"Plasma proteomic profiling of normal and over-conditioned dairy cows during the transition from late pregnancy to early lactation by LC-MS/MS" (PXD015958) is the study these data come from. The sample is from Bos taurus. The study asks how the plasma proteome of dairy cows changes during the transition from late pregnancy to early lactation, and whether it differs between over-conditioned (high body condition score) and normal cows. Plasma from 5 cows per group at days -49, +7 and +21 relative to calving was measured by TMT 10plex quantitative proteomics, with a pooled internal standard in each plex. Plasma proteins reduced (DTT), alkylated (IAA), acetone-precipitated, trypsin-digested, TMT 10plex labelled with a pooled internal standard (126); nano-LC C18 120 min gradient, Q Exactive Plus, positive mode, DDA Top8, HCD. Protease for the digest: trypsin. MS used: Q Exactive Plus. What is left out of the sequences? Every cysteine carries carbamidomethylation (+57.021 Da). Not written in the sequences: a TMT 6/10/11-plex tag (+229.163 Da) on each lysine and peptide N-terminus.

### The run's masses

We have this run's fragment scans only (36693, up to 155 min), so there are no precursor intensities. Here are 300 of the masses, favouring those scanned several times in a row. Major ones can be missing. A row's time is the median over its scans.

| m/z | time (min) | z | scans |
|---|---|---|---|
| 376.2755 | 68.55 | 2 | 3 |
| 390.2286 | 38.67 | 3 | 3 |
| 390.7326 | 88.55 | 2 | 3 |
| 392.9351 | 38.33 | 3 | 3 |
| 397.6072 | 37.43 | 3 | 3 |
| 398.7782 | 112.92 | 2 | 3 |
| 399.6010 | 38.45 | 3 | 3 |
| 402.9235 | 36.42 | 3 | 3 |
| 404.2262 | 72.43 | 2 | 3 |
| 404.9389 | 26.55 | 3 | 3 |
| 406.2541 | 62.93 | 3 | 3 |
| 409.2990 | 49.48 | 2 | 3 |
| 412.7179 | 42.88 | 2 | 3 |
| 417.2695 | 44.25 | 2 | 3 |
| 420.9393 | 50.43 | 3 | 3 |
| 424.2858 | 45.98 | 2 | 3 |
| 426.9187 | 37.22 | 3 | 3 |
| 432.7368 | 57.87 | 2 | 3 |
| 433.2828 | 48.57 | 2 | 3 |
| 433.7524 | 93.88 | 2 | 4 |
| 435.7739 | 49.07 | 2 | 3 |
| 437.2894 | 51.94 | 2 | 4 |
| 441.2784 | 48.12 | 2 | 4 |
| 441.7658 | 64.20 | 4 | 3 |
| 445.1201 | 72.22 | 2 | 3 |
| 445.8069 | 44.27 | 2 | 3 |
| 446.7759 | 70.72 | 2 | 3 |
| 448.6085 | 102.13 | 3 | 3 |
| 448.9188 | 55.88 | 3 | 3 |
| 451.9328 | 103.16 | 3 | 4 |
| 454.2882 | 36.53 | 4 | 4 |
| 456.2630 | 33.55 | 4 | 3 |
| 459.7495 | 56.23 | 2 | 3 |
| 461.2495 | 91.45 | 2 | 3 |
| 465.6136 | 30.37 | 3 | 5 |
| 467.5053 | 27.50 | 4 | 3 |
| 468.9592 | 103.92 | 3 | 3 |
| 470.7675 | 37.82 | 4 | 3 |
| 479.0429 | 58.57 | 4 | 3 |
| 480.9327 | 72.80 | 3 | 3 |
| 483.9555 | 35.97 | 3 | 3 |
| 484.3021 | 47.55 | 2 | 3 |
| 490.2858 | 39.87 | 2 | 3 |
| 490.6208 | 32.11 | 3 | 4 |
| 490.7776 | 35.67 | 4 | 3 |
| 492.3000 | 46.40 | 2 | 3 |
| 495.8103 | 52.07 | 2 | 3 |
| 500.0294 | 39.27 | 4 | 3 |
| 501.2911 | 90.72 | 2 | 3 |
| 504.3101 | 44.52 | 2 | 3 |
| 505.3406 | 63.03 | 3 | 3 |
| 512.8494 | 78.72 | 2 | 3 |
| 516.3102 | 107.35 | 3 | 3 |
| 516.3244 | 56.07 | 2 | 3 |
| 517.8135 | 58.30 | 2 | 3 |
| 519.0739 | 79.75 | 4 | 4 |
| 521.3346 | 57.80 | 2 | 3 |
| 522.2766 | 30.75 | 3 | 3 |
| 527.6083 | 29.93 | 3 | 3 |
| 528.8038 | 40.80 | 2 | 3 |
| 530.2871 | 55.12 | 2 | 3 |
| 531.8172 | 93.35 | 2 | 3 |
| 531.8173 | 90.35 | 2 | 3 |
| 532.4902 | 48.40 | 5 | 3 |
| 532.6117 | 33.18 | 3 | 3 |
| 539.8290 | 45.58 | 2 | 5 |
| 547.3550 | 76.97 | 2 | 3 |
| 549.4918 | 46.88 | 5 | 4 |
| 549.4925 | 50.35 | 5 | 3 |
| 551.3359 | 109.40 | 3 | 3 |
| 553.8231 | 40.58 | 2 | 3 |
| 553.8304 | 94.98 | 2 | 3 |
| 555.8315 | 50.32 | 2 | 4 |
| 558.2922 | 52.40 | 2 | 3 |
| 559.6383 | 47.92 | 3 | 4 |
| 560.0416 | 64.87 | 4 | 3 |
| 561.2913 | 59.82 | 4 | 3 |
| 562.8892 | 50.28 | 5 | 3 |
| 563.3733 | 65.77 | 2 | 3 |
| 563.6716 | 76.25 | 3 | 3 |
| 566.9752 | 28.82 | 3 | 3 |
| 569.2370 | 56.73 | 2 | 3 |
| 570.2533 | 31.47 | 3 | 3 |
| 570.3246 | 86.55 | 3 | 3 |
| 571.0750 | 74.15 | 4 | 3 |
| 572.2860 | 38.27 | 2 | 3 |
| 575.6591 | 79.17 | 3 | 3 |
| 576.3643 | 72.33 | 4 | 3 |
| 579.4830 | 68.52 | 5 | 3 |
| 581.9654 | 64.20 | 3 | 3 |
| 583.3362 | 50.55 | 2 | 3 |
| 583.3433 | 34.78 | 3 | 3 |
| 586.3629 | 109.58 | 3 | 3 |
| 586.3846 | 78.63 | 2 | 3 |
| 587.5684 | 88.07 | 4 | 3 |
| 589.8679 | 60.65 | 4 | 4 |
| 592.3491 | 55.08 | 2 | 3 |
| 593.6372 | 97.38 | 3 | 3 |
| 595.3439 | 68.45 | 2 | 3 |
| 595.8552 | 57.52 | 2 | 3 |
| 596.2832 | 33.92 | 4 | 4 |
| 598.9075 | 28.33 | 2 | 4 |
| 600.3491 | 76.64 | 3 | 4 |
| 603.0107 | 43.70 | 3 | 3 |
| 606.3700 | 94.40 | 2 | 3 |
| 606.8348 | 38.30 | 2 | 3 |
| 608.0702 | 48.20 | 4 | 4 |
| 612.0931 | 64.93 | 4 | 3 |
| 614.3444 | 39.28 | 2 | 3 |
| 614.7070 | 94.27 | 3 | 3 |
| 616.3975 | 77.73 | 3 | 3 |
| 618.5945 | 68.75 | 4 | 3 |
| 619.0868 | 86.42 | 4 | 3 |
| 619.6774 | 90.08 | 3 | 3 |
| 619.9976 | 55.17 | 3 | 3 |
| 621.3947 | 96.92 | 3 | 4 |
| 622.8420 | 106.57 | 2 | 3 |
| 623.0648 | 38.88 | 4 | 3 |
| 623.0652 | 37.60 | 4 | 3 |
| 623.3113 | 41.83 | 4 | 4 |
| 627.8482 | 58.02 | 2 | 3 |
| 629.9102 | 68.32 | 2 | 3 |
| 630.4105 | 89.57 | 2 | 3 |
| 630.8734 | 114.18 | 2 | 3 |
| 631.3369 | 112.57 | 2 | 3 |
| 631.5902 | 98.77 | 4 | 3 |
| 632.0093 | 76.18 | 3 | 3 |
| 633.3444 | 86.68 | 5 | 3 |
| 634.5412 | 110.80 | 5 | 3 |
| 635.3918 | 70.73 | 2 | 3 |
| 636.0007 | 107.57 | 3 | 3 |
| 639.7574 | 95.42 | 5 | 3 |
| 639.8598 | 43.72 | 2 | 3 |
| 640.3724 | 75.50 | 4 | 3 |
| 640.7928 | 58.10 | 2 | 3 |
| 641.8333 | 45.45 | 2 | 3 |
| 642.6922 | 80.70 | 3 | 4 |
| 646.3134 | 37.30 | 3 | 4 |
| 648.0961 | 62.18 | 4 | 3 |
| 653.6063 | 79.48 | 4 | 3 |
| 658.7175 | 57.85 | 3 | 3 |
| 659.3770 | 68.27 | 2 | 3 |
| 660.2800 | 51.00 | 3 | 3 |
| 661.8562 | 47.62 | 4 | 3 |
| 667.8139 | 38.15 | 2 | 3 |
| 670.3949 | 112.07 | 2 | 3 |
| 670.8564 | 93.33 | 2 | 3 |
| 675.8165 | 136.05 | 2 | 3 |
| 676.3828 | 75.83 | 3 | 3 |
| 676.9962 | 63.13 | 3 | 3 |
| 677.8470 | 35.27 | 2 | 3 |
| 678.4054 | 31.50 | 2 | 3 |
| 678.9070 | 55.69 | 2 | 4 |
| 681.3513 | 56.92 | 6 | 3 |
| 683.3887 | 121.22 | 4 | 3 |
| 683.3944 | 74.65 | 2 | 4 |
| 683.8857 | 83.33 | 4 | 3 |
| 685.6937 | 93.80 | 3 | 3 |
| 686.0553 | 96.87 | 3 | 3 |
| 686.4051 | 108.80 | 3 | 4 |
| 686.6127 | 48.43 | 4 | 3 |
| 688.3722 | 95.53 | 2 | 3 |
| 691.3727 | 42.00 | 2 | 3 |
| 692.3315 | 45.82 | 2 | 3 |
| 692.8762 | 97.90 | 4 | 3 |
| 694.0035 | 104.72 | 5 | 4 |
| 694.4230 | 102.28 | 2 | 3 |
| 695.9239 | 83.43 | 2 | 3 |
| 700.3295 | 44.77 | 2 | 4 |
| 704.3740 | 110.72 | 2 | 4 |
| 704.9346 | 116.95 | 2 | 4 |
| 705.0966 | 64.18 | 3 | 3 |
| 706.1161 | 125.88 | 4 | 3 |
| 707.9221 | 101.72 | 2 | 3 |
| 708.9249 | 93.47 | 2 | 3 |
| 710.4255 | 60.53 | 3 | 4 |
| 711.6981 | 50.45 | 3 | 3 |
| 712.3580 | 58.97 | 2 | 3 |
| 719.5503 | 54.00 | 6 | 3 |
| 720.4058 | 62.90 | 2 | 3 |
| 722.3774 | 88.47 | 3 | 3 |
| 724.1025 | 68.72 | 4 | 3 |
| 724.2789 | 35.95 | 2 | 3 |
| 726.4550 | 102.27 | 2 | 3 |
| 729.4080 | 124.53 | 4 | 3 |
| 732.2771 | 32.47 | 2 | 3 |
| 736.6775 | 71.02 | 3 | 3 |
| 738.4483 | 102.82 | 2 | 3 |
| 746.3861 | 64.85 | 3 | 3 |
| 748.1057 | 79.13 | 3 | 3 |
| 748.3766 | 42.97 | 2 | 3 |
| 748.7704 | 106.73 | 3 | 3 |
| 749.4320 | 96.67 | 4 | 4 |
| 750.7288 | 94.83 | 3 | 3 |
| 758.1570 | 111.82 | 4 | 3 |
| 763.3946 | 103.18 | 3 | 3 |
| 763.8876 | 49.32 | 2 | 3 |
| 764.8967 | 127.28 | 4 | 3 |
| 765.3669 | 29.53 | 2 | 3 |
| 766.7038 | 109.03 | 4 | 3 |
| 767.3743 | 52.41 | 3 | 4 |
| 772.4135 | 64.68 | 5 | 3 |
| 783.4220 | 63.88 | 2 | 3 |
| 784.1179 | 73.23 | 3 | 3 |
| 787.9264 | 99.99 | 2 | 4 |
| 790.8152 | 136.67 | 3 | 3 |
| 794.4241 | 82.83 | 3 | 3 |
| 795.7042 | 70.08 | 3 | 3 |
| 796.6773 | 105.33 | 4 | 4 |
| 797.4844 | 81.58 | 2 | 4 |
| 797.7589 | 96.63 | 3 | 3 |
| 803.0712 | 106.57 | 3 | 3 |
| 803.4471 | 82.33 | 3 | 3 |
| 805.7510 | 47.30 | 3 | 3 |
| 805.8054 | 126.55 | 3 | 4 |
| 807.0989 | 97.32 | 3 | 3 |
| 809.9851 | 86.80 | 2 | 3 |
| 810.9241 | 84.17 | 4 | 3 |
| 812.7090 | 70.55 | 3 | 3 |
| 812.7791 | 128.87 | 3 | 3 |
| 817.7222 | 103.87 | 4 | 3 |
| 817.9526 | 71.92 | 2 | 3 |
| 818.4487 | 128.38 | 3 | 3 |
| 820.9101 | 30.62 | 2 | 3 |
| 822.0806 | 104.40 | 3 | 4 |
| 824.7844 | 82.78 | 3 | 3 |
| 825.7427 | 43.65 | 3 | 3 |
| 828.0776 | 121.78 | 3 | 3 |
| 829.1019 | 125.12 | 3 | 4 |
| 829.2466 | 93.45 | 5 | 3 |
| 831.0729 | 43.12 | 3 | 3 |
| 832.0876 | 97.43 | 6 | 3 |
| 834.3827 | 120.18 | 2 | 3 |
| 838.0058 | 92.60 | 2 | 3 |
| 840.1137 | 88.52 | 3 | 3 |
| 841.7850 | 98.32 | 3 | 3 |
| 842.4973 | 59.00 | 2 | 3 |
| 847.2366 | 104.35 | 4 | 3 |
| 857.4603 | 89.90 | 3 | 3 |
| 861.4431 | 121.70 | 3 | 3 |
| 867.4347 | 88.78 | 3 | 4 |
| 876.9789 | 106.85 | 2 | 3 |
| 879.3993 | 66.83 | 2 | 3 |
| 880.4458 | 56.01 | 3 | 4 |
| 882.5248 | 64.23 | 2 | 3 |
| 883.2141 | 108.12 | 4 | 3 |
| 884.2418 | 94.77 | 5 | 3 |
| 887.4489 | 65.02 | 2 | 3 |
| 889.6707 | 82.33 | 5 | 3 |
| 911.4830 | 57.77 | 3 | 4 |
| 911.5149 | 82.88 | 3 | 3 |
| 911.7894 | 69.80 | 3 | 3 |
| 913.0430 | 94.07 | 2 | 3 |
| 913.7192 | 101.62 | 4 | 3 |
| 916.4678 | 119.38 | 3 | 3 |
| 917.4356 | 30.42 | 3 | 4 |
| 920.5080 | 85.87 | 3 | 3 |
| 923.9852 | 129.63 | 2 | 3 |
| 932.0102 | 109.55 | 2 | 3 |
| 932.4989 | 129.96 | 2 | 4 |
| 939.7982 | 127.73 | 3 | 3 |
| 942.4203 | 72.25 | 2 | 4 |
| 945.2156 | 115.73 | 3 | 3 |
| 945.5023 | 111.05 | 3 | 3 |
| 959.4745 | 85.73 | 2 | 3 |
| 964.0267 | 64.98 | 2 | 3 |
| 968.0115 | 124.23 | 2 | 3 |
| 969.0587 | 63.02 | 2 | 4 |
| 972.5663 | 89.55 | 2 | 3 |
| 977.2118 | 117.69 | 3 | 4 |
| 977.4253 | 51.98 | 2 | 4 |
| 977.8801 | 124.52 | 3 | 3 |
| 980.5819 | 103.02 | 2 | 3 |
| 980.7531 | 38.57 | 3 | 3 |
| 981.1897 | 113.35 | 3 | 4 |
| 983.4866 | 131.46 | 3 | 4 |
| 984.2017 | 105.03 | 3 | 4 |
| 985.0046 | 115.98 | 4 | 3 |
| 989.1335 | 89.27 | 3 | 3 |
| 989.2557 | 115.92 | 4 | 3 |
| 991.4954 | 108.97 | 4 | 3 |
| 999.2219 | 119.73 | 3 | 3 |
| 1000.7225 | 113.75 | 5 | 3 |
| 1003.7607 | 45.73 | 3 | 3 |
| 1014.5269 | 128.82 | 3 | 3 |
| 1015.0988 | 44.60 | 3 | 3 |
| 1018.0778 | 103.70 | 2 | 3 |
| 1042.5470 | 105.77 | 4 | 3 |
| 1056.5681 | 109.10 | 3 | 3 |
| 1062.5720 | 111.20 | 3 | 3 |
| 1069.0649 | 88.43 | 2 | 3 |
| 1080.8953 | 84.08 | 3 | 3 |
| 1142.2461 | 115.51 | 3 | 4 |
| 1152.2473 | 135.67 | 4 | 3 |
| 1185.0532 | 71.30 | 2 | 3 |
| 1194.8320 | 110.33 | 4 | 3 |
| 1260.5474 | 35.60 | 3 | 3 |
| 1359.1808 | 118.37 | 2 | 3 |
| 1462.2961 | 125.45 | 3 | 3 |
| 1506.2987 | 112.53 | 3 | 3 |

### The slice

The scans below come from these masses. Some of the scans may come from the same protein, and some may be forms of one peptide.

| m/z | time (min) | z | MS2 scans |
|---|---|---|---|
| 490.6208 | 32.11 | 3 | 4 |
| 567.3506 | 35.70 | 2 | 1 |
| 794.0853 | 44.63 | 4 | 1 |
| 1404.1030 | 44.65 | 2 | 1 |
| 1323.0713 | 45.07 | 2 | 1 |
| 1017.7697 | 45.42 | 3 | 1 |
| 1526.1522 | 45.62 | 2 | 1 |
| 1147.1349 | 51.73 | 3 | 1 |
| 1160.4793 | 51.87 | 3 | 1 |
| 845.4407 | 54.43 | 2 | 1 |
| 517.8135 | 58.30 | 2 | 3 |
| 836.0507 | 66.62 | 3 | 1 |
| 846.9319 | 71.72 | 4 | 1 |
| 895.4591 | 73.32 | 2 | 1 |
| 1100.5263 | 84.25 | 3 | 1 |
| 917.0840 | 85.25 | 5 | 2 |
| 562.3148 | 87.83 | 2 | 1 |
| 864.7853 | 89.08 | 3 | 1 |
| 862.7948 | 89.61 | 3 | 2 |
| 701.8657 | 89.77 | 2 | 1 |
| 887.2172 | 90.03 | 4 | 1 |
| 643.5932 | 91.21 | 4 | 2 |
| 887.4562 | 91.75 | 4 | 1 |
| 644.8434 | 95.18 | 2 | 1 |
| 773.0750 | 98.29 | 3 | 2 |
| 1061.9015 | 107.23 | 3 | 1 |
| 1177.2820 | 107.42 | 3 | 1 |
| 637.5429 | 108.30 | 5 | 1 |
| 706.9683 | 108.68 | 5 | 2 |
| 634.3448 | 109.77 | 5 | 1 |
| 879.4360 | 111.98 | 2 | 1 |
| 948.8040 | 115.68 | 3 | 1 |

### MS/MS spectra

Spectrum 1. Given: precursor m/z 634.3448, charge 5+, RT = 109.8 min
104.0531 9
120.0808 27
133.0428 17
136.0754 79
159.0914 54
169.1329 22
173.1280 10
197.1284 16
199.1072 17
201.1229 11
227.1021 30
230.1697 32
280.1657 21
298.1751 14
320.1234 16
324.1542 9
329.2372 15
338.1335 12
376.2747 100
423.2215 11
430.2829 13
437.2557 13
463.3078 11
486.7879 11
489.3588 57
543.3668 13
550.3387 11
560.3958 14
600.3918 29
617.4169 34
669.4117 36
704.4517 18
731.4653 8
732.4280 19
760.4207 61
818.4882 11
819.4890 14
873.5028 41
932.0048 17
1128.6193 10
Peak assignments: 104.05 -> immonium M, 133.04 -> immonium C(cam), 136.08 -> immonium Y, 159.09 -> immonium W, 169.13 -> PV-CO internal, 173.13 -> VT-CO internal, 197.13 -> PV internal, 199.11 -> PE-CO internal, 201.12 -> VT internal, 227.10 -> PE internal, 230.17 -> intact tag, 280.17 -> PVT-H2O internal, 298.18 -> PVT internal, 320.12 -> SSY-H2O internal, 324.15 -> PEP internal, 329.24 -> b1+, 338.13 -> SSY internal, 376.27 -> y1+, 423.22 -> PEPV internal, 430.28 -> b2+, 489.36 -> y2+, 543.37 -> b3+, 560.40 -> y3+, 600.39 -> b4+, 617.42 -> y4+, 704.45 -> y5+, 732.43 -> a5+, 760.42 -> b5+, 818.49 -> y6+, 873.50 -> b6+, 1128.62 -> b9-H2O+
Best match: VTLGCLVSSYMPEPVTVTWNSGALK
ID confidence: 99%
Close rivals: nothing close

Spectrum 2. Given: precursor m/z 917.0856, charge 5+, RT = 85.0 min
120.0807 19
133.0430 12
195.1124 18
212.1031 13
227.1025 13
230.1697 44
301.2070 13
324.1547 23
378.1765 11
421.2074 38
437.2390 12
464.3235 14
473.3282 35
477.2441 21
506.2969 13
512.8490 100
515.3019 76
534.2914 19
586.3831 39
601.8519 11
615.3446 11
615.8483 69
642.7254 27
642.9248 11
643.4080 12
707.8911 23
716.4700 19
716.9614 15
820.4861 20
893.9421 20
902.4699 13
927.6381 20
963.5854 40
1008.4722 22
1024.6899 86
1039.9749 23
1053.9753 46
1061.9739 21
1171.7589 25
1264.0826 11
Peak assignments: 120.08 -> immonium F, 133.04 -> immonium C(cam), 195.11 -> PP internal, 212.10 -> GGP internal, 227.10 -> PE internal, 230.17 -> intact tag, 301.21 -> b1+, 324.15 -> PPE internal, 421.21 -> PPPE internal, 437.24 -> PPEL internal, 464.32 -> y4++, 473.33 -> y2+, 512.85 -> y5++, 515.30 -> b3+, 534.29 -> PPPEL internal, 586.38 -> y6++, 615.34 -> CKP internal, 615.85 -> b7++, 642.92 -> y7++, 707.89 -> b9++, 893.94 -> b12++, 927.64 -> y4+, 1024.69 -> y5+, 1053.98 -> b14++, 1171.76 -> y6+, 1264.08 -> b18++
Best match: AVDPTCKPSPCDCCPPPELP(ox)GGPSVFIFPPKPK
ID confidence: 20%
Close rivals: AVDPTCKPSPCDCCPPP(ox)ELPGGPSVFIFPPKPK 5%; AVDPTCKPSPCDCCP(ox)PPELPGGPSVFIFPPKPK 5%; AVDPTCKPSPCDCCPP(ox)PELPGGPSVFIFPPKPK 5%; another sequence or form 65%

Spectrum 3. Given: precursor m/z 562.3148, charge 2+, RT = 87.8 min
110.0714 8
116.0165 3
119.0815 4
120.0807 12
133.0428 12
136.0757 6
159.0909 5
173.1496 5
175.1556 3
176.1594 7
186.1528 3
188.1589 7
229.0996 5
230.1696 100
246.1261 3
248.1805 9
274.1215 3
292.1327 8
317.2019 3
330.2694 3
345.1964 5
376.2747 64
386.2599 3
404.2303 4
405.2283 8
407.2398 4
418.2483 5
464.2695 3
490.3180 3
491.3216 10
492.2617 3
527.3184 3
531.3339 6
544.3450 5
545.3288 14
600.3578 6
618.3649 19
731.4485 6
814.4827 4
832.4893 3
Peak assignments: 133.04 -> immonium C(cam), 230.17 -> intact tag, 274.12 -> y2-H2O+, 292.13 -> y2+, 317.20 -> b1+, 418.25 -> b2+, 531.33 -> b3+, 600.36 -> b4-H2O+, 618.36 -> b4+, 731.45 -> b5+, 814.48 -> b6-H2O+, 832.49 -> b6+
Best match: STLSLTCL
ID confidence: 99%
Close rivals: nothing close

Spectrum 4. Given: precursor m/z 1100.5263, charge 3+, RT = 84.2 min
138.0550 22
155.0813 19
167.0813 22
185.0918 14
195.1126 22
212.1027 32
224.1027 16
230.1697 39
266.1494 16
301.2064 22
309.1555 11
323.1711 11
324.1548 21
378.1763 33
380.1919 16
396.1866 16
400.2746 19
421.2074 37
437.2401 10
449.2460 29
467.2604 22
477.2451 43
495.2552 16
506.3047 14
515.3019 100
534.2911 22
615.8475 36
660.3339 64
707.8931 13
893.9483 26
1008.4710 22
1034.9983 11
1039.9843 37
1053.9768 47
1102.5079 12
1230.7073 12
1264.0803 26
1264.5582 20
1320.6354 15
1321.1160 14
Peak assignments: 155.08 -> PG internal, 167.08 -> PS-H2O internal, 185.09 -> PS internal, 195.11 -> PP internal, 212.10 -> PGG internal, 230.17 -> intact tag, 301.21 -> b1+, 309.16 -> PGGP internal, 324.15 -> PPE internal, 396.19 -> PGGPS internal, 400.27 -> b2+, 421.21 -> PPPE internal, 437.24 -> PPEL internal, 449.25 -> y4+, 495.26 -> PGGPSV internal, 515.30 -> b3+, 534.29 -> PPPEL internal, 615.85 -> b7++, 660.33 -> y7+, 707.89 -> b9++, 893.95 -> b12++, 1053.98 -> b14++, 1102.51 -> b15++, 1230.71 -> b7+, 1264.08 -> b18++, 1320.64 -> b19++
Best match: AVDPTCKPSPCDCCPPPELPGGPSVF
ID confidence: 90%
Close rivals: nothing close

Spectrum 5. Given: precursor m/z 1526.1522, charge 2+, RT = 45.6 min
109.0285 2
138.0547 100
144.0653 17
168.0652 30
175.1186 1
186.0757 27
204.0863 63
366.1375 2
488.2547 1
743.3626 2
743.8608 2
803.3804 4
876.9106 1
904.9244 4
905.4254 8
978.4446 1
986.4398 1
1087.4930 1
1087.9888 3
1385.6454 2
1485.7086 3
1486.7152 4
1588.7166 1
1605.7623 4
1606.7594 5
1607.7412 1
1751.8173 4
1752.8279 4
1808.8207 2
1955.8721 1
Peak assignments: 138.05 -> ox HexNAc fragment, 144.07 -> ox HexNAc fragment, 168.07 -> ox HexNAc-2H2O, 175.12 -> y1+, 186.08 -> ox HexNAc-H2O, 204.09 -> ox HexNAc, 366.14 -> ox HexHexNAc, 488.25 -> b2+, 803.38 -> Y1++, 904.92 -> Y2++, 905.43 -> Y2++ 13C, 1605.76 -> Y1+, 1606.76 -> Y1+ 13C, 1751.82 -> Y1+Fuc+, 1752.83 -> Y1+Fuc+ 13C, 1808.82 -> Y2+
Best match: EEQFN(HexNAc5Hex3Fuc1)STYR picked at isotope +1
ID confidence: 90%
Close rivals: nothing close

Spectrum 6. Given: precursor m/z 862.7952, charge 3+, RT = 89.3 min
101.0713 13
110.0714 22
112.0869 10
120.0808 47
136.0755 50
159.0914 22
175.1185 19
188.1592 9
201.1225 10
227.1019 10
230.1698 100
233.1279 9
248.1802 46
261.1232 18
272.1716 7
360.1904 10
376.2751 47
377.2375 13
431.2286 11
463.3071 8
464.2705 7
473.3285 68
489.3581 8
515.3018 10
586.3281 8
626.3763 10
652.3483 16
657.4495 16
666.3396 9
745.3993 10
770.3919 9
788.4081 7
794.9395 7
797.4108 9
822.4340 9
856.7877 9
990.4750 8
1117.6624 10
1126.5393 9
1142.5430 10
Peak assignments: 112.09 -> immonium R-NH3, 120.08 -> immonium F, 159.09 -> immonium W, 175.12 -> y1+, 230.17 -> intact tag, 272.17 -> y2+, 377.24 -> b1+, 464.27 -> b2+, 666.34 -> b3+, 856.79 -> parent-H2O+++, 1117.66 -> y8+, 1142.54 -> b7+
Best match: FSW(ox)FVDDVEVNTATTKPR
ID confidence: 30%
Close rivals: another sequence or form 70%

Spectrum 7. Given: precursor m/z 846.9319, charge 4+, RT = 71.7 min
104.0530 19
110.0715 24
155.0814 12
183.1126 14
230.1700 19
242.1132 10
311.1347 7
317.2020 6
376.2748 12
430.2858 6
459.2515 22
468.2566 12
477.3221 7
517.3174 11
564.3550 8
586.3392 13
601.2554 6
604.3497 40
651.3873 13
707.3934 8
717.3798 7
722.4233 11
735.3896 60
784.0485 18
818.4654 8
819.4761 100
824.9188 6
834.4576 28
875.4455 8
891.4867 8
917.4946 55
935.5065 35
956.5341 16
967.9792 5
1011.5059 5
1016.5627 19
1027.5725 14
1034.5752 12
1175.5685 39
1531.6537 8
Peak assignments: 104.05 -> immonium M, 110.07 -> immonium H, 230.17 -> intact tag, 317.20 -> b1+, 376.27 -> y1+, 477.32 -> y2+, 564.36 -> y3+, 651.39 -> y4+, 707.39 -> a5+, 717.38 -> b5-H2O+, 722.42 -> y5+, 735.39 -> b5+, 819.48 -> y6+, 824.92 -> y13++, 834.46 -> b6+, 875.45 -> y14++, 956.53 -> y7+, 1027.57 -> y8+
Best match: SSMVTVPASTSETQTFTCNVAHPASSTK
ID confidence: 90%
Close rivals: nothing close

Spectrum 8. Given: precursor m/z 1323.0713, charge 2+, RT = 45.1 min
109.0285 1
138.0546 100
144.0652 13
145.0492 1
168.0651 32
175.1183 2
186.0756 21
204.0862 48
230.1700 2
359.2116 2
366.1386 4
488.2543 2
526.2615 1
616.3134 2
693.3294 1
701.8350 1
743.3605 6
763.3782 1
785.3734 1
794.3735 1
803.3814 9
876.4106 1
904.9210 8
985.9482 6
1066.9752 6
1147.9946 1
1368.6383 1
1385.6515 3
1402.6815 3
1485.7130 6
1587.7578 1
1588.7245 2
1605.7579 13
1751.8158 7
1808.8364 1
Peak assignments: 138.05 -> ox HexNAc fragment, 144.07 -> ox HexNAc fragment, 168.07 -> ox HexNAc-2H2O, 175.12 -> y1+, 186.08 -> ox HexNAc-H2O, 204.09 -> ox HexNAc, 230.17 -> intact tag, 359.21 -> b1+, 366.14 -> ox HexHexNAc, 488.25 -> b2+, 526.26 -> y4+, 616.31 -> b3+, 701.84 -> Y0++, 763.38 -> b4+, 803.38 -> Y1++, 876.41 -> Y1+Fuc++, 904.92 -> Y2++, 985.95 -> Y3++, 1066.98 -> Y4++, 1147.99 -> Y5++, 1402.68 -> Y0+, 1605.76 -> Y1+, 1751.82 -> Y1+Fuc+, 1808.84 -> Y2+
Best match: EEQFN(HexNAc3Hex3Fuc1)STYR picked at isotope +1
ID confidence: 90%
Close rivals: nothing close

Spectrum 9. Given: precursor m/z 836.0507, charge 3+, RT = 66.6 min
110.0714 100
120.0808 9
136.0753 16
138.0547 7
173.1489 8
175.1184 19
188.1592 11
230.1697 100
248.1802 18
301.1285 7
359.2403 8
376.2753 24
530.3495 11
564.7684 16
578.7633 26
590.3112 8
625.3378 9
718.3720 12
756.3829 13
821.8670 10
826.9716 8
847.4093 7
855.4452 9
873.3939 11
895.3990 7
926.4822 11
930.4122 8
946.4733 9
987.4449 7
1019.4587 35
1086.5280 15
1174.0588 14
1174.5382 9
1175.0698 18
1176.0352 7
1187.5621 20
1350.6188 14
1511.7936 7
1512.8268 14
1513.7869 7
Peak assignments: 110.07 -> immonium H, 136.08 -> immonium Y, 175.12 -> y1+, 230.17 -> intact tag, 301.13 -> HY internal, 359.24 -> y3+, 578.76 -> b8++, 590.31 -> b3+, 625.34 -> y5+, 718.37 -> b4+, 756.38 -> y6+, 821.87 -> y14-NH3++, 847.41 -> b5+, 855.45 -> y7+, 926.48 -> y8+, 1019.46 -> b7+, 1086.53 -> y9+, 1187.56 -> y10+, 1350.62 -> y11+
Best match: SSWQEGDHYTCAVMHEALR
ID confidence: 99%
Close rivals: nothing close

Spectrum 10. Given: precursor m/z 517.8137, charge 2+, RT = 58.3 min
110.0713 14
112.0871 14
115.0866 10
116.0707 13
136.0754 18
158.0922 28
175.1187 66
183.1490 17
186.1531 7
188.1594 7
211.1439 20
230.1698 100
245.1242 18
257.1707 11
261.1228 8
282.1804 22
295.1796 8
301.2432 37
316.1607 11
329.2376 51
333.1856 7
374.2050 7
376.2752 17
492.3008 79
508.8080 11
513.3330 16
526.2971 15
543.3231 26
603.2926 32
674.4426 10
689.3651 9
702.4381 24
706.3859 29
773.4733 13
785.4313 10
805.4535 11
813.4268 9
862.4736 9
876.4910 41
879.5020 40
Peak assignments: 112.09 -> immonium R-NH3, 136.08 -> immonium Y, 158.09 -> y1-NH3+, 175.12 -> y1+, 183.15 -> PL-CO internal, 211.14 -> PL internal, 230.17 -> intact tag, 245.12 -> y2-NH3+, 261.12 -> YP internal, 282.18 -> PLA internal, 301.24 -> a1+, 316.16 -> y3-NH3+, 329.24 -> b1+, 333.19 -> y3+, 374.21 -> YPL internal, 492.30 -> b2+, 508.81 -> parent-H2O++, 526.30 -> y5-NH3+, 543.32 -> y5+, 674.44 -> a4+, 689.37 -> y6-NH3+, 702.44 -> b4+, 706.39 -> y6+, 773.47 -> b5+
Best match: VYPLASR
ID confidence: 99%
Close rivals: nothing close

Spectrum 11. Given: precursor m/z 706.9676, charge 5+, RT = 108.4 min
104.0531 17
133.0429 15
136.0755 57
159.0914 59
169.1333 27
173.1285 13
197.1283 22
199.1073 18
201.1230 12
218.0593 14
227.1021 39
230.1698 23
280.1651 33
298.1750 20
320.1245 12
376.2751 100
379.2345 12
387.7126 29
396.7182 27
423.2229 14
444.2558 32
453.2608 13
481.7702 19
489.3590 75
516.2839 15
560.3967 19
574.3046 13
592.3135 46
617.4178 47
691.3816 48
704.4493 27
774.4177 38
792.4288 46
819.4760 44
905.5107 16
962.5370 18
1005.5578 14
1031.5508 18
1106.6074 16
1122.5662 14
Against scan 1, this peptide measures about 363.11 Da heavier. The peaks in common include scan 1's y1+, y2+, y3+, y4+ and y5+.
Peak assignments: 104.05 -> immonium M, 133.04 -> immonium C(cam), 136.08 -> immonium Y, 159.09 -> immonium W, 169.13 -> PV-CO internal, 173.13 -> TV-CO internal, 197.13 -> PV internal, 199.11 -> PE-CO internal, 201.12 -> TV internal, 218.06 -> GC internal, 227.10 -> PE internal, 230.17 -> intact tag, 280.17 -> PVT-H2O internal, 298.18 -> PVT internal, 376.28 -> y1+, 423.22 -> PEPV internal, 489.36 -> y2+, 560.40 -> y3+, 574.30 -> b4-H2O+, 592.31 -> b4+, 617.42 -> y4+, 691.38 -> b5+, 704.45 -> y5+, 774.42 -> b6-H2O+, 792.43 -> b6+, 819.48 -> y6+, 905.51 -> b7+, 962.54 -> b8+, 1005.56 -> y7+, 1106.61 -> y8+, 1122.57 -> b9+
Best match: SSSTVTLGCLVSSYMPEPVTVTWN(deam)SGALK
ID confidence: 99%
Close rivals: nothing close

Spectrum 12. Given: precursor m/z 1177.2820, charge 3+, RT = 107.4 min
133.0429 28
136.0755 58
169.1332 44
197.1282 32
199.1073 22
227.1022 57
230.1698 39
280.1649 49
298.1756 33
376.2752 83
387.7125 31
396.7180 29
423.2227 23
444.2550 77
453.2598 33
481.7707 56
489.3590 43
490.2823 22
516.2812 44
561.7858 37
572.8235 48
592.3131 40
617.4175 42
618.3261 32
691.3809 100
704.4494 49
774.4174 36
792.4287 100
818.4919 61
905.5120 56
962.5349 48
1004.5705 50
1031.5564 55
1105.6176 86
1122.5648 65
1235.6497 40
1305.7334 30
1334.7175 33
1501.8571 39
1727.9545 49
Compared with scan 11, the neutral mass is about 0.98 Da lighter. Recurring here: scan 11's b6+, b7+, b8+, b9+, y1+, y2+, y4+ and y5+. Shifted by that mass: scan 11's y6+ to 818.49, y7+ to 1004.57, y8+ to 1105.62.
Peak assignments: 133.04 -> immonium C(cam), 136.08 -> immonium Y, 169.13 -> PV-CO internal, 197.13 -> PV internal, 199.11 -> PE-CO internal, 227.10 -> PE internal, 230.17 -> intact tag, 280.16 -> PVT-H2O internal, 298.18 -> PVT internal, 376.28 -> y1+, 423.22 -> PEPV internal, 489.36 -> y2+, 592.31 -> b4+, 617.42 -> y4+, 691.38 -> b5+, 704.45 -> y5+, 774.42 -> b6-H2O+, 792.43 -> b6+, 818.49 -> y6+, 905.51 -> b7+, 962.53 -> b8+, 1004.57 -> y7+, 1105.62 -> y8+, 1122.56 -> b9+, 1235.65 -> b10+, 1305.73 -> y10+, 1334.72 -> b11+, 1501.86 -> y12+, 1727.95 -> y14+
Best match: SSSTVTLGCLVSSYMPEPVTVTWNSGALK
ID confidence: 99%
Close rivals: nothing close

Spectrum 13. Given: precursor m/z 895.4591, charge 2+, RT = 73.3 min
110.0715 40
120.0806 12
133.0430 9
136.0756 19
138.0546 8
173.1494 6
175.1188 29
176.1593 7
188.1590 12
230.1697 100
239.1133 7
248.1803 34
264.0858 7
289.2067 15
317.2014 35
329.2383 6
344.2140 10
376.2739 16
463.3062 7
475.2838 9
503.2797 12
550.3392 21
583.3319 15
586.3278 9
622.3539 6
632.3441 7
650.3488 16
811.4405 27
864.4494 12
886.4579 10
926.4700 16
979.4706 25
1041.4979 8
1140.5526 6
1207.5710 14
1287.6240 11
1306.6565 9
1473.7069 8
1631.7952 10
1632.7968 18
Peak assignments: 110.07 -> immonium H, 120.08 -> immonium F, 175.12 -> y1+, 230.17 -> intact tag, 239.11 -> HT internal, 289.21 -> a1+, 317.20 -> b1+, 475.28 -> a2+, 503.28 -> b2+, 583.33 -> y5+, 622.35 -> a3+, 632.34 -> b3-H2O+, 650.35 -> b3+, 811.44 -> y7+, 864.45 -> b5+, 886.46 -> parent-H2O++, 926.47 -> y8+, 979.47 -> b6+, 1041.50 -> y9+, 1140.55 -> y10+, 1207.57 -> b8+, 1287.62 -> y11+, 1306.66 -> b9+, 1473.71 -> y12+
Best match: SWFVDDVEVHTAR
ID confidence: 99%
Close rivals: nothing close

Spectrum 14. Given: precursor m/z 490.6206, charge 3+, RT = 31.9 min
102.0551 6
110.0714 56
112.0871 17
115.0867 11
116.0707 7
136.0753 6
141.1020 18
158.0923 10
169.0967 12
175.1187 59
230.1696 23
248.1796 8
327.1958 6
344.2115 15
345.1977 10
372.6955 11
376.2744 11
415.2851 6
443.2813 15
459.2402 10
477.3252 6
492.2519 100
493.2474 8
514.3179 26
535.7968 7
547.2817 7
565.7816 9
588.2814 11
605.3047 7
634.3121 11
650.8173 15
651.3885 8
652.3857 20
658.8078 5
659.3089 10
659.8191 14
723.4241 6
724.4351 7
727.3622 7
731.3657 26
Peak assignments: 110.07 -> immonium H, 230.17 -> intact tag, 344.21 -> b1+, 376.27 -> y1+, 415.29 -> a2+, 443.28 -> b2+, 477.33 -> y2+, 514.32 -> b3+, 651.39 -> b4+
Best match: NVAHPASSTK
ID confidence: 99%
Close rivals: nothing close

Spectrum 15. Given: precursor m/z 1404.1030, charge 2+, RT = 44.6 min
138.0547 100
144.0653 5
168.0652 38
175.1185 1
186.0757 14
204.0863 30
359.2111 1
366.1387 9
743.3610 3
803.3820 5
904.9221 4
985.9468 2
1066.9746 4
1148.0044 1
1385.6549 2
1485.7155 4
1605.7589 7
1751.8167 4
Peak assignments: 138.05 -> ox HexNAc fragment, 144.07 -> ox HexNAc fragment, 168.07 -> ox HexNAc-2H2O, 175.12 -> y1+, 186.08 -> ox HexNAc-H2O, 204.09 -> ox HexNAc, 359.21 -> b1+, 366.14 -> ox HexHexNAc, 803.38 -> Y1++, 904.92 -> Y2++, 985.95 -> Y3++, 1066.97 -> Y4++, 1148.00 -> Y5++, 1605.76 -> Y1+, 1751.82 -> Y1+Fuc+
Best match: EEQFN(HexNAc3Hex4Fuc1)STYR picked at isotope +1
ID confidence: 90%
Close rivals: nothing close

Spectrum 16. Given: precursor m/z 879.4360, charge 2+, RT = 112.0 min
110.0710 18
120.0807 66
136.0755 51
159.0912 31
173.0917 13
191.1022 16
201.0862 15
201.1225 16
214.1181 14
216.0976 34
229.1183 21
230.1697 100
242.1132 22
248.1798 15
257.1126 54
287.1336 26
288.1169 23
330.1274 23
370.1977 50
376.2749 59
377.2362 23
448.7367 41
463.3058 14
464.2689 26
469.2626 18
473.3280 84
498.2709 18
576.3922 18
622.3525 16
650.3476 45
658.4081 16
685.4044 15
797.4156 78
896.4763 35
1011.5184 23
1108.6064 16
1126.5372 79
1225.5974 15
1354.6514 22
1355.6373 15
Peak assignments: 120.08 -> immonium F, 159.09 -> immonium W, 173.09 -> y2-H2O+, 191.10 -> y2+, 201.12 -> VE-CO internal, 214.12 -> VN internal, 216.10 -> NT internal, 229.12 -> VE internal, 230.17 -> intact tag, 287.13 -> y3-H2O+, 288.12 -> y3-NH3+, 330.13 -> VDD internal, 377.24 -> b1+, 464.27 -> b2+, 622.35 -> a3+, 650.35 -> b3+, 797.42 -> b4+, 896.48 -> b5+, 1011.52 -> b6+, 1126.54 -> b7+, 1225.60 -> b8+, 1354.65 -> b9+
Best match: FSWFVDDVEVNTA
ID confidence: 99%
Close rivals: nothing close

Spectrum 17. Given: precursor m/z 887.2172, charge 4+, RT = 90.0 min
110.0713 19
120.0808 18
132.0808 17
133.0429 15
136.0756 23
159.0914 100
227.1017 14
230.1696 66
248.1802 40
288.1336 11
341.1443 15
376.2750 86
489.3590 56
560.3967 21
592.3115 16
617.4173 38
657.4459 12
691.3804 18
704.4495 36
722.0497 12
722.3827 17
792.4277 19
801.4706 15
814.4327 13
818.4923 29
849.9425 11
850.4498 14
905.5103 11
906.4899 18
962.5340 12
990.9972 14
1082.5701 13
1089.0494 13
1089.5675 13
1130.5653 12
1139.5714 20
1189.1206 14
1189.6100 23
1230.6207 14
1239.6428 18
Against scan 12, this peptide measures about 16.02 Da heavier. The peaks in common include scan 12's b6+, b7+, b8+, y1+, y2+, y4+, y5+ and y6+.
Peak assignments: 133.04 -> immonium C(cam), 136.08 -> immonium Y, 159.09 -> immonium W, 227.10 -> PE internal, 230.17 -> intact tag, 288.13 -> TW internal, 376.28 -> y1+, 489.36 -> y2+, 560.40 -> y3+, 592.31 -> b4+, 617.42 -> y4+, 691.38 -> b5+, 704.45 -> y5+, 792.43 -> b6+, 801.47 -> y6-NH3+, 818.49 -> y6+, 905.51 -> b7+, 962.53 -> b8+
Best match: SSSTVTLGCLVSSYM(ox)PEPVTVTWNSGALK
ID confidence: 85%
Close rivals: another sequence or form 15%

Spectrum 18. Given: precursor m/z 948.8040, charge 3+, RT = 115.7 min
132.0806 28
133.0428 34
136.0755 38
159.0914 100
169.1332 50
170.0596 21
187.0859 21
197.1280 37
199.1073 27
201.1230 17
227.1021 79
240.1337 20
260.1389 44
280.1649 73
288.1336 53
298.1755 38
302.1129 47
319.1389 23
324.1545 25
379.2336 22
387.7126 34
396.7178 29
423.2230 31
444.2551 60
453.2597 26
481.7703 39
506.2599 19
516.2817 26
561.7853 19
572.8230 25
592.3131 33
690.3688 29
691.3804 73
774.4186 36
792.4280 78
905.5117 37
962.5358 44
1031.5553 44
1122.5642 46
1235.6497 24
Compared with scan 12, this peptide measures about 685.43 Da lighter. Recurring here: scan 12's b4+, b5+, b6+, b7+, b8+, b9+ and b10+. Moved by the same mass: that scan's y7+ to 319.14 (y2+ here).
Peak assignments: 133.04 -> immonium C(cam), 136.08 -> immonium Y, 159.09 -> immonium W, 280.16 -> PVT-H2O internal, 298.18 -> PVT internal, 302.11 -> y2-NH3+, 319.14 -> y2+, 324.15 -> PEP internal, 423.22 -> PEPV internal, 592.31 -> b4+, 691.38 -> b5+, 774.42 -> b6-H2O+, 792.43 -> b6+, 905.51 -> b7+, 962.54 -> b8+, 1122.56 -> b9+, 1235.65 -> b10+
Best match: SSSTVTLGCLVSSYMPEPVTVTWN
ID confidence: 90%
Close rivals: nothing close

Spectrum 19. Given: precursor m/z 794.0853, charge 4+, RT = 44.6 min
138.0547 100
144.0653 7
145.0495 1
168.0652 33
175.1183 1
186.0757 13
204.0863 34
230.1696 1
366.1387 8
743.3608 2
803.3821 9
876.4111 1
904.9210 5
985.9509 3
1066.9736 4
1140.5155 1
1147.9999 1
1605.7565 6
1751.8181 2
Peak assignments: none
Best match: not identified

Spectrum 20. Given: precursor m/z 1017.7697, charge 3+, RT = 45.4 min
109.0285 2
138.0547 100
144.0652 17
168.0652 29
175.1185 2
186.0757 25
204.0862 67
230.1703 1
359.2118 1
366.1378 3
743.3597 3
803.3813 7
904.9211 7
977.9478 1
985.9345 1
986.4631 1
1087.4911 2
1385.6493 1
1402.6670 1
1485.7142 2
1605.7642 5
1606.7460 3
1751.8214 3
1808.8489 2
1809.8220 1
Peak assignments: 138.05 -> ox HexNAc fragment, 144.07 -> ox HexNAc fragment, 168.07 -> ox HexNAc-2H2O, 175.12 -> y1+, 186.08 -> ox HexNAc-H2O, 204.09 -> ox HexNAc, 230.17 -> intact tag, 359.21 -> b1+, 366.14 -> ox HexHexNAc, 803.38 -> Y1++, 904.92 -> Y2++, 977.95 -> Y2+Fuc++, 985.93 -> Y3++, 1402.67 -> Y0+, 1605.76 -> Y1+, 1751.82 -> Y1+Fuc+, 1808.85 -> Y2+
Best match: EEQFN(HexNAc5Hex3Fuc1)STYR picked at isotope +1
ID confidence: 90%
Close rivals: nothing close

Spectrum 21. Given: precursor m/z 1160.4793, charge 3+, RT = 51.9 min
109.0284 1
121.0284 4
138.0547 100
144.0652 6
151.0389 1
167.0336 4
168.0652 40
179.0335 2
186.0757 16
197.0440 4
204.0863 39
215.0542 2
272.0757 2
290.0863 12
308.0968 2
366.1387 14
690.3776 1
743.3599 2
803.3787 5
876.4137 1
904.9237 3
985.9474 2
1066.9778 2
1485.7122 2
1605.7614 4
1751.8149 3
Peak assignments: none
Best match: no reliable match

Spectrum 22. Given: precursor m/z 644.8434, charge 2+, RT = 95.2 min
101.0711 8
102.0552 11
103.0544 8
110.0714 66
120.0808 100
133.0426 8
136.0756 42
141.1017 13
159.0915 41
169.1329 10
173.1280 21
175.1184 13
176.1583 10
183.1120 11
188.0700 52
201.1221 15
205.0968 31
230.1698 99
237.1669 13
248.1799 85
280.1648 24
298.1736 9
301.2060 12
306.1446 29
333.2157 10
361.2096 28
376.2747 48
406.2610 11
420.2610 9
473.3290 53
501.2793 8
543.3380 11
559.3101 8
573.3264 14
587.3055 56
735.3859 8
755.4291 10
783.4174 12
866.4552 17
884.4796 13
Peak assignments: 102.06 -> immonium E, 159.09 -> immonium W, 205.10 -> y1+, 230.17 -> intact tag, 280.16 -> PVT-H2O internal, 298.17 -> PVT internal, 306.14 -> y2+, 333.22 -> a1+, 361.21 -> b1+, 559.31 -> a3+, 587.31 -> b3+, 866.46 -> b6-H2O+, 884.48 -> b6+
Best match: MPEPVTVTW
ID confidence: 99%
Close rivals: nothing close

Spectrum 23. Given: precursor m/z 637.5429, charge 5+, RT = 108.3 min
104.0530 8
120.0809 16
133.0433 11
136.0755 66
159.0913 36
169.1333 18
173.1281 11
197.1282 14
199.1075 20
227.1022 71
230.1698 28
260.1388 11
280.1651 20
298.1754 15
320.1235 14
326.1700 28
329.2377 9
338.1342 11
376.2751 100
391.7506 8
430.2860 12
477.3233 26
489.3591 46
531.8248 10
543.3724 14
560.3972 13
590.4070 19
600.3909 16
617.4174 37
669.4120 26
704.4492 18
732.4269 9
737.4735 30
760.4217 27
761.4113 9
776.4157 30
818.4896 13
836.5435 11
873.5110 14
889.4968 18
Relative to scan 1, this peptide measures about 15.99 Da heavier. Recurring here: that scan's b5+, b6+, y1+, y2+, y3+, y4+, y5+ and y6+.
Peak assignments: 104.05 -> immonium M, 133.04 -> immonium C(cam), 136.08 -> immonium Y, 159.09 -> immonium W, 169.13 -> PV-CO internal, 197.13 -> PV internal, 199.11 -> PE-CO internal, 227.10 -> PE internal, 230.17 -> intact tag, 280.17 -> PVT-H2O internal, 298.18 -> PVT internal, 320.12 -> SSY-H2O internal, 326.17 -> EPV internal, 329.24 -> b1+, 338.13 -> SSY internal, 376.28 -> y1+, 430.29 -> b2+, 489.36 -> y2+, 543.37 -> b3+, 560.40 -> y3+, 600.39 -> b4+, 617.42 -> y4+, 704.45 -> y5+, 732.43 -> a5+, 760.42 -> b5+, 818.49 -> y6+, 873.51 -> b6+
Best match: VTLGCLVSSYM(ox)PEPVTVTWNSGALK
ID confidence: 55%
Close rivals: VTLGCLVSSYMPEPVTVTW(ox)NSGALK 15%; VTLGCLVSSYMP(ox)EPVTVTWNSGALK 10%; VTLGCLVSSYMPEP(ox)VTVTWNSGALK 10%

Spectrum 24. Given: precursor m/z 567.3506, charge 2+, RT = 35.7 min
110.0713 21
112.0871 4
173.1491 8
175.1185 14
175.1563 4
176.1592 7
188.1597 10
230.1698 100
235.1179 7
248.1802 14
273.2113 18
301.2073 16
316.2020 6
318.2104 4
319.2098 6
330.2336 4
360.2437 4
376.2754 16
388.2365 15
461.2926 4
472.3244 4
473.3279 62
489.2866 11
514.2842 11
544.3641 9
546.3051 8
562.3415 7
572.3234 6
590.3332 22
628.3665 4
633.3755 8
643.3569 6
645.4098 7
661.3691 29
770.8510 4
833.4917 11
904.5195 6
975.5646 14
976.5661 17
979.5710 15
Peak assignments: 230.17 -> intact tag, 273.21 -> a1+, 301.21 -> b1+, 360.24 -> a2+, 376.28 -> y1+, 388.24 -> b2+, 461.29 -> a3+, 473.33 -> y2+, 489.29 -> b3+, 544.36 -> y3+, 562.34 -> a4+, 572.32 -> b4-H2O+, 590.33 -> b4+, 633.38 -> a5+, 643.36 -> b5-H2O+, 645.41 -> y4+, 661.37 -> b5+, 833.49 -> y6+
Best match: ASTTAPK
ID confidence: 99%
Close rivals: nothing close

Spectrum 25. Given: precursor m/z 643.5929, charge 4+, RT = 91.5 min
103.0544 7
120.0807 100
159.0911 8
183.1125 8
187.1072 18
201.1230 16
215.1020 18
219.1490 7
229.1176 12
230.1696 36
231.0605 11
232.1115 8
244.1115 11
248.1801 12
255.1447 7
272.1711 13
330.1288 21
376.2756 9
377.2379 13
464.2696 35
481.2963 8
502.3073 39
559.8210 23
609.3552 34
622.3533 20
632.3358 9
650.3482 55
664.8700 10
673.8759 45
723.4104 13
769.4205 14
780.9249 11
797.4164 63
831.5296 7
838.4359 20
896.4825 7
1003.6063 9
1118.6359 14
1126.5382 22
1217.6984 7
Compared with scan 16, the neutral mass is about 813.49 Da heavier. The peaks in common include scan 16's b1+, b2+, b3+, b4+, b5+ and b7+.
Peak assignments: 120.08 -> immonium F, 159.09 -> immonium W, 187.11 -> VD-CO internal, 201.12 -> VE-CO internal, 215.10 -> VD internal, 229.12 -> VE internal, 230.17 -> intact tag, 231.06 -> DD internal, 255.14 -> y2-NH3+, 272.17 -> y2+, 330.13 -> VDD internal, 377.24 -> b1+, 464.27 -> b2+, 502.31 -> y7++, 559.82 -> y8++, 609.36 -> y9++, 622.35 -> a3+, 632.34 -> b3-H2O+, 650.35 -> b3+, 664.87 -> y10-H2O++, 673.88 -> y10++, 723.41 -> y11++, 769.42 -> a4+, 780.92 -> y12++, 797.42 -> b4+, 831.53 -> y5+, 838.44 -> y13++, 896.48 -> b5+, 1003.61 -> y7+, 1118.64 -> y8+, 1126.54 -> b7+, 1217.70 -> y9+
Best match: FSWFVDDVEVN(deam)TATTKPR
ID confidence: 99%
Close rivals: nothing close

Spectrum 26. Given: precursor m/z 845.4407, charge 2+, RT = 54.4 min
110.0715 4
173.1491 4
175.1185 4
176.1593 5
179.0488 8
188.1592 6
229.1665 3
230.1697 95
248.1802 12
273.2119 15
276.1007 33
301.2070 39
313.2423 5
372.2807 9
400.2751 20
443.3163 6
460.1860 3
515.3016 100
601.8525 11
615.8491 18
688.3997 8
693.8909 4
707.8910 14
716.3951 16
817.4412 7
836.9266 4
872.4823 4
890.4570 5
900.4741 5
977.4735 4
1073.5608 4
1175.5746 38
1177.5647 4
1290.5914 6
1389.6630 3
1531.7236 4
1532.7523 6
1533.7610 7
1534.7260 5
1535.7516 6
Compared with scan 4, the neutral mass is about 1609.69 Da lighter. Shared peaks include that scan's b1+, b2+, b3+, b7++ and b9++.
Peak assignments: 179.05 -> y1+, 230.17 -> intact tag, 273.21 -> a1+, 276.10 -> y2+, 301.21 -> b1+, 372.28 -> a2+, 400.28 -> b2+, 460.19 -> y4+, 515.30 -> b3+, 615.85 -> b7++, 707.89 -> b9++, 716.40 -> PTCK internal, 817.44 -> y5+, 836.93 -> parent-NH3++, 900.47 -> PTCKPS internal, 977.47 -> y6+, 1175.57 -> y8+, 1290.59 -> y9+, 1389.66 -> y10+
Best match: AVDPTCKPSPC
ID confidence: 99%
Close rivals: nothing close

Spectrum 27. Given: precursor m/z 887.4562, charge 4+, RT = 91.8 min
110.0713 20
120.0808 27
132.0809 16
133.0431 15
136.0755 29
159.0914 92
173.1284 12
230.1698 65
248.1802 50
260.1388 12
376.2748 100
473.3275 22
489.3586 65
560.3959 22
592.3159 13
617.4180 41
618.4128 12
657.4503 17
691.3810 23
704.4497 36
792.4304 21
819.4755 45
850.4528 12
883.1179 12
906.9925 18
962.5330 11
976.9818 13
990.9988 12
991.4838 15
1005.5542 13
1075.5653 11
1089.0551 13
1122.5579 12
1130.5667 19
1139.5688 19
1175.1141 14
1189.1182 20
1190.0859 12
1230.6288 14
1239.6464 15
Compared with scan 17, the neutral mass is about 0.96 Da heavier. Shared peaks include scan 17's b5+, b6+, b8+, y1+, y2+, y3+, y4+ and y5+.
Peak assignments: 133.04 -> immonium C(cam), 136.08 -> immonium Y, 159.09 -> immonium W, 230.17 -> intact tag, 376.27 -> y1+, 489.36 -> y2+, 560.40 -> y3+, 592.32 -> b4+, 617.42 -> y4+, 691.38 -> b5+, 704.45 -> y5+, 792.43 -> b6+, 819.48 -> y6+, 962.53 -> b8+, 1005.55 -> y7+, 1122.56 -> b9+
Best match: SSSTVTLGCLVSSYM(ox)PEPVTVTWN(deam)SGALK
ID confidence: 60%
Close rivals: SSSTVTLGCLVSSYMP(ox)EPVTVTWN(deam)SGALK 15%; SSSTVTLGCLVSSYMPEP(ox)VTVTWN(deam)SGALK 15%

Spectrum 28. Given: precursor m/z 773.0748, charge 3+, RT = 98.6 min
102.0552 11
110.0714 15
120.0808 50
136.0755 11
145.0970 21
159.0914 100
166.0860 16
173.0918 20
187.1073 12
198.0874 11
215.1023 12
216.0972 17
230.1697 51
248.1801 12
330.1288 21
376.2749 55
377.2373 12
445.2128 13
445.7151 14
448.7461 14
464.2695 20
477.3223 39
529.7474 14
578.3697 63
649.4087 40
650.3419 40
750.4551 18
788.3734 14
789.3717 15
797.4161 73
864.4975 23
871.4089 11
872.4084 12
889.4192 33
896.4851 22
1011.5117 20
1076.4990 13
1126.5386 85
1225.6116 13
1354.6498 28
Compared with scan 16, this peptide measures about 559.35 Da heavier. The peaks in common include that scan's b1+, b2+, b4+, b5+, b6+, b7+, b8+ and b9+. Moved by the same mass: scan 16's y2+ to 750.46 (y5+ here).
Peak assignments: 102.06 -> immonium E, 120.08 -> immonium F, 145.10 -> TA-CO internal, 159.09 -> immonium W, 173.09 -> TA internal, 187.11 -> VD-CO internal, 198.09 -> NT-H2O internal, 215.10 -> VD internal, 216.10 -> NT internal, 230.17 -> intact tag, 330.13 -> VDD internal, 376.27 -> y1+, 377.24 -> b1+, 464.27 -> b2+, 477.32 -> y2+, 578.37 -> y3+, 649.41 -> y4+, 750.46 -> y5+, 797.42 -> b4+, 864.50 -> y6+, 896.49 -> b5+, 1011.51 -> b6+, 1126.54 -> b7+, 1225.61 -> b8+, 1354.65 -> b9+
Best match: FSWFVDDVEVNTATTK
ID confidence: 99%
Close rivals: nothing close

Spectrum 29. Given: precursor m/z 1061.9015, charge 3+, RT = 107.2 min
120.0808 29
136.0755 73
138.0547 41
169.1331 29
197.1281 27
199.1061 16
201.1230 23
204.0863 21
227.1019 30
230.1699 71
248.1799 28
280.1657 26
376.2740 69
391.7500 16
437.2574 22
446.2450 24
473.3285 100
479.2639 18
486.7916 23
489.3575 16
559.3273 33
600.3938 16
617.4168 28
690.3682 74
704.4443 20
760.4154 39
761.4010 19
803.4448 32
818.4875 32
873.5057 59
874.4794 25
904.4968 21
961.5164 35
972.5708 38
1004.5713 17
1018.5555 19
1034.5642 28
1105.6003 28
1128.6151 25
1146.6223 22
Relative to scan 1, this peptide measures about 16.00 Da heavier. Shared peaks include scan 1's b4+, b5+, b6+, y1+, y2+, y4+, y5+ and y6+.
Peak assignments: 136.08 -> immonium Y, 230.17 -> intact tag, 376.27 -> y1+, 489.36 -> y2+, 600.39 -> b4+, 617.42 -> y4+, 704.44 -> y5+, 760.42 -> b5+, 818.49 -> y6+, 873.51 -> b6+, 972.57 -> b7+, 1004.57 -> y7+, 1105.60 -> y8+, 1128.62 -> b9-H2O+, 1146.62 -> b9+
Best match: VTLGCLVSSYM(ox)PEPVTVTWNSGALK
ID confidence: 75%
Close rivals: VTLGCLVSSYMP(ox)EPVTVTWNSGALK 10%; VTLGCLVSSYMPEP(ox)VTVTWNSGALK 10%

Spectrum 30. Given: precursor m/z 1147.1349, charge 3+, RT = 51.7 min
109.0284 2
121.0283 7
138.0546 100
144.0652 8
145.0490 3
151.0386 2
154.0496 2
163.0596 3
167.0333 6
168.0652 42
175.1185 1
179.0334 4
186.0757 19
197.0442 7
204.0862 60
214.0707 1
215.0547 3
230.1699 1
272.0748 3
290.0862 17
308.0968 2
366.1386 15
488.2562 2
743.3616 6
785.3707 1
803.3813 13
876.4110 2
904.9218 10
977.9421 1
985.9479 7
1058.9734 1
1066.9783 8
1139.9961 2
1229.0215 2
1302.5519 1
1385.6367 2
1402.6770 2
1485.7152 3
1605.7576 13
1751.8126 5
Peak assignments: 138.05 -> ox HexNAc fragment, 144.07 -> ox HexNAc fragment, 168.07 -> ox HexNAc-2H2O, 175.12 -> y1+, 186.08 -> ox HexNAc-H2O, 204.09 -> ox HexNAc, 230.17 -> intact tag, 290.09 -> ox NeuGc-H2O, 308.10 -> ox NeuGc, 366.14 -> ox HexHexNAc, 488.26 -> b2+, 803.38 -> Y1++, 876.41 -> Y1+Fuc++, 904.92 -> Y2++, 977.94 -> Y2+Fuc++, 985.95 -> Y3++, 1066.98 -> Y4++, 1402.68 -> Y0+, 1605.76 -> Y1+, 1751.81 -> Y1+Fuc+
Best match: EEQFN(HexNAc3Hex6Fuc1NeuGc1)STYR picked at isotope +2
ID confidence: 90%
Close rivals: nothing close

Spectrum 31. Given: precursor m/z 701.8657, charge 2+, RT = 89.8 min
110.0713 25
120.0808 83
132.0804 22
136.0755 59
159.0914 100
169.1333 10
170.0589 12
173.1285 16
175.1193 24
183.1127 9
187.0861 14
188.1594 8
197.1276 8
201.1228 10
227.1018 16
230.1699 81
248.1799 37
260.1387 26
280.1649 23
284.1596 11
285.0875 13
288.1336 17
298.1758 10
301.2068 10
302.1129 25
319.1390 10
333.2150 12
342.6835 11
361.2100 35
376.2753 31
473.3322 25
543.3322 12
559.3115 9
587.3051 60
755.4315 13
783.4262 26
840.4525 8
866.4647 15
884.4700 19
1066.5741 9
Compared with scan 22, this peptide measures about 114.04 Da heavier. The peaks in common include that scan's b1+, b3+ and b6+. Shifted by that mass: scan 22's y1+ to 319.14 (y2+ here).
Peak assignments: 159.09 -> immonium W, 230.17 -> intact tag, 280.16 -> PVT-H2O internal, 298.18 -> PVT internal, 302.11 -> y2-NH3+, 319.14 -> y2+, 333.22 -> a1+, 361.21 -> b1+, 559.31 -> a3+, 587.31 -> b3+, 755.43 -> a5+, 783.43 -> b5+, 866.46 -> b6-H2O+, 884.47 -> b6+, 1066.57 -> b8-H2O+
Best match: MPEPVTVTWN
ID confidence: 99%
Close rivals: nothing close

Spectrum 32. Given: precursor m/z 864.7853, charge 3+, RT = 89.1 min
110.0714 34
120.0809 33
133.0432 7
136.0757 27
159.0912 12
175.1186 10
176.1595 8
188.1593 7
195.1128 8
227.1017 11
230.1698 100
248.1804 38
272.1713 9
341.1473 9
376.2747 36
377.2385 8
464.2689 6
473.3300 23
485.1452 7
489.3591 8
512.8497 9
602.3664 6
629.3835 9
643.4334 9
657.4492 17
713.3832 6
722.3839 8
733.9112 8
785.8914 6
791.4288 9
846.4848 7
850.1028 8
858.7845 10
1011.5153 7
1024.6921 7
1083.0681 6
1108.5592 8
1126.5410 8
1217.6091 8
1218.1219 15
Peak assignments: none
Best match: no reliable match

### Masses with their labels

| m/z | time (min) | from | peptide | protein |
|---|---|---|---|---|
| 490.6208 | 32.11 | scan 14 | NVAHPASSTK | Ig-like domain-containing protein (A0A3Q1M3L6) |
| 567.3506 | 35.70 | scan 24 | ASTTAPK | Ig-like domain-containing protein (A0A3Q1M3L6) |
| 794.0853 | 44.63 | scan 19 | unknown | - |
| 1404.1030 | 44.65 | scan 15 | EEQFN(HexNAc3Hex4Fuc1)STYR picked at isotope +1 | Ig-like domain-containing protein (A0A3Q1M3L6) |
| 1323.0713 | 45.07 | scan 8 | EEQFN(HexNAc3Hex3Fuc1)STYR picked at isotope +1 | Ig-like domain-containing protein (A0A3Q1M3L6) |
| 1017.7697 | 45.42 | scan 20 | EEQFN(HexNAc5Hex3Fuc1)STYR picked at isotope +1 | Ig-like domain-containing protein (A0A3Q1M3L6) |
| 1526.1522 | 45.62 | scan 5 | EEQFN(HexNAc5Hex3Fuc1)STYR picked at isotope +1 | Ig-like domain-containing protein (A0A3Q1M3L6) |
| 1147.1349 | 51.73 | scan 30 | EEQFN(HexNAc3Hex6Fuc1NeuGc1)STYR picked at isotope +2 | Ig-like domain-containing protein (A0A3Q1M3L6) |
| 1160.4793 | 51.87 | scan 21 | unknown | - |
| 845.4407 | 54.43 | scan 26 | AVDPTCKPSPC | Ig-like domain-containing protein (A0A3Q1M3L6) |
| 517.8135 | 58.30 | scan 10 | VYPLASR | a variant or close relative of Ig-like domain-containing protein (A0A3Q1M3L6) |
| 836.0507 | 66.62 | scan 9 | SSWQEGDHYTCAVMHEALR | a variant or close relative of Ig-like domain-containing protein (A0A3Q1M3L6) |
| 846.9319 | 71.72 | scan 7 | SSMVTVPASTSETQTFTCNVAHPASSTK | a variant or close relative of Ig-like domain-containing protein (A0A3Q1M3L6) |
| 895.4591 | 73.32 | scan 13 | SWFVDDVEVHTAR | a variant or close relative of Ig-like domain-containing protein (A0A3Q1M3L6) |
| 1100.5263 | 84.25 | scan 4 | AVDPTCKPSPCDCCPPPELPGGPSVF | Ig-like domain-containing protein (A0A3Q1M3L6) |
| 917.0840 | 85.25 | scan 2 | AVDPTCKPSPCDCCPPPELP(ox)GGPSVFIFPPKPK (only a guess) | Ig-like domain-containing protein (A0A3Q1M3L6), if the peptide is right |
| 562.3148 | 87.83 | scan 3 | STLSLTCL | a variant or close relative of Ig-like domain-containing protein (A0A3Q1M3L6) |
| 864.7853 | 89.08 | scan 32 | unknown | - |
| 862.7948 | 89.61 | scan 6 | FSW(ox)FVDDVEVNTATTKPR (only a guess) | Ig-like domain-containing protein (A0A3Q1M3L6), if the peptide is right |
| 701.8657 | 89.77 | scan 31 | MPEPVTVTWN | Ig-like domain-containing protein (A0A3Q1M3L6) |
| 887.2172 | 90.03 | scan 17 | SSSTVTLGCLVSSYM(ox)PEPVTVTWNSGALK | Ig-like domain-containing protein (A0A3Q1M3L6) |
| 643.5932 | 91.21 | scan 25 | FSWFVDDVEVN(deam)TATTKPR | Ig-like domain-containing protein (A0A3Q1M3L6) |
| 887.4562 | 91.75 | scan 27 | SSSTVTLGCLVSSYM(ox)PEPVTVTWN(deam)SGALK (site uncertain) | Ig-like domain-containing protein (A0A3Q1M3L6) |
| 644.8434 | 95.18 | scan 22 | MPEPVTVTW | Ig-like domain-containing protein (A0A3Q1M3L6) |
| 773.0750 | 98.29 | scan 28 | FSWFVDDVEVNTATTK | Ig-like domain-containing protein (A0A3Q1M3L6) |
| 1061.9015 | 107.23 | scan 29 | VTLGCLVSSYM(ox)PEPVTVTWNSGALK (site uncertain) | Ig-like domain-containing protein (A0A3Q1M3L6) |
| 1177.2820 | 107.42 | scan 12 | SSSTVTLGCLVSSYMPEPVTVTWNSGALK | Ig-like domain-containing protein (A0A3Q1M3L6) |
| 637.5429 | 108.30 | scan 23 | VTLGCLVSSYM(ox)PEPVTVTWNSGALK (site uncertain) | Ig-like domain-containing protein (A0A3Q1M3L6) |
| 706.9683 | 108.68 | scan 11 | SSSTVTLGCLVSSYMPEPVTVTWN(deam)SGALK | Ig-like domain-containing protein (A0A3Q1M3L6) |
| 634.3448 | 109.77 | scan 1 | VTLGCLVSSYMPEPVTVTWNSGALK | Ig-like domain-containing protein (A0A3Q1M3L6) |
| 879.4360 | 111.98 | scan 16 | FSWFVDDVEVNTA | Ig-like domain-containing protein (A0A3Q1M3L6) |
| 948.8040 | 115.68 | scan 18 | SSSTVTLGCLVSSYMPEPVTVTWN | Ig-like domain-containing protein (A0A3Q1M3L6) |

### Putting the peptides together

- Scans 1, 3, 4, 5, 7, 8, 9, 10, 11, 12, 13, 14, 15, 16, 17, 18, 20, 22, 23, 24, 25, 26, 27, 28, 29, 30 and 31: 18 peptides of Ig-like domain-containing protein (A0A3Q1M3L6) or of its close relatives. Scans 2 and 6 may belong here too.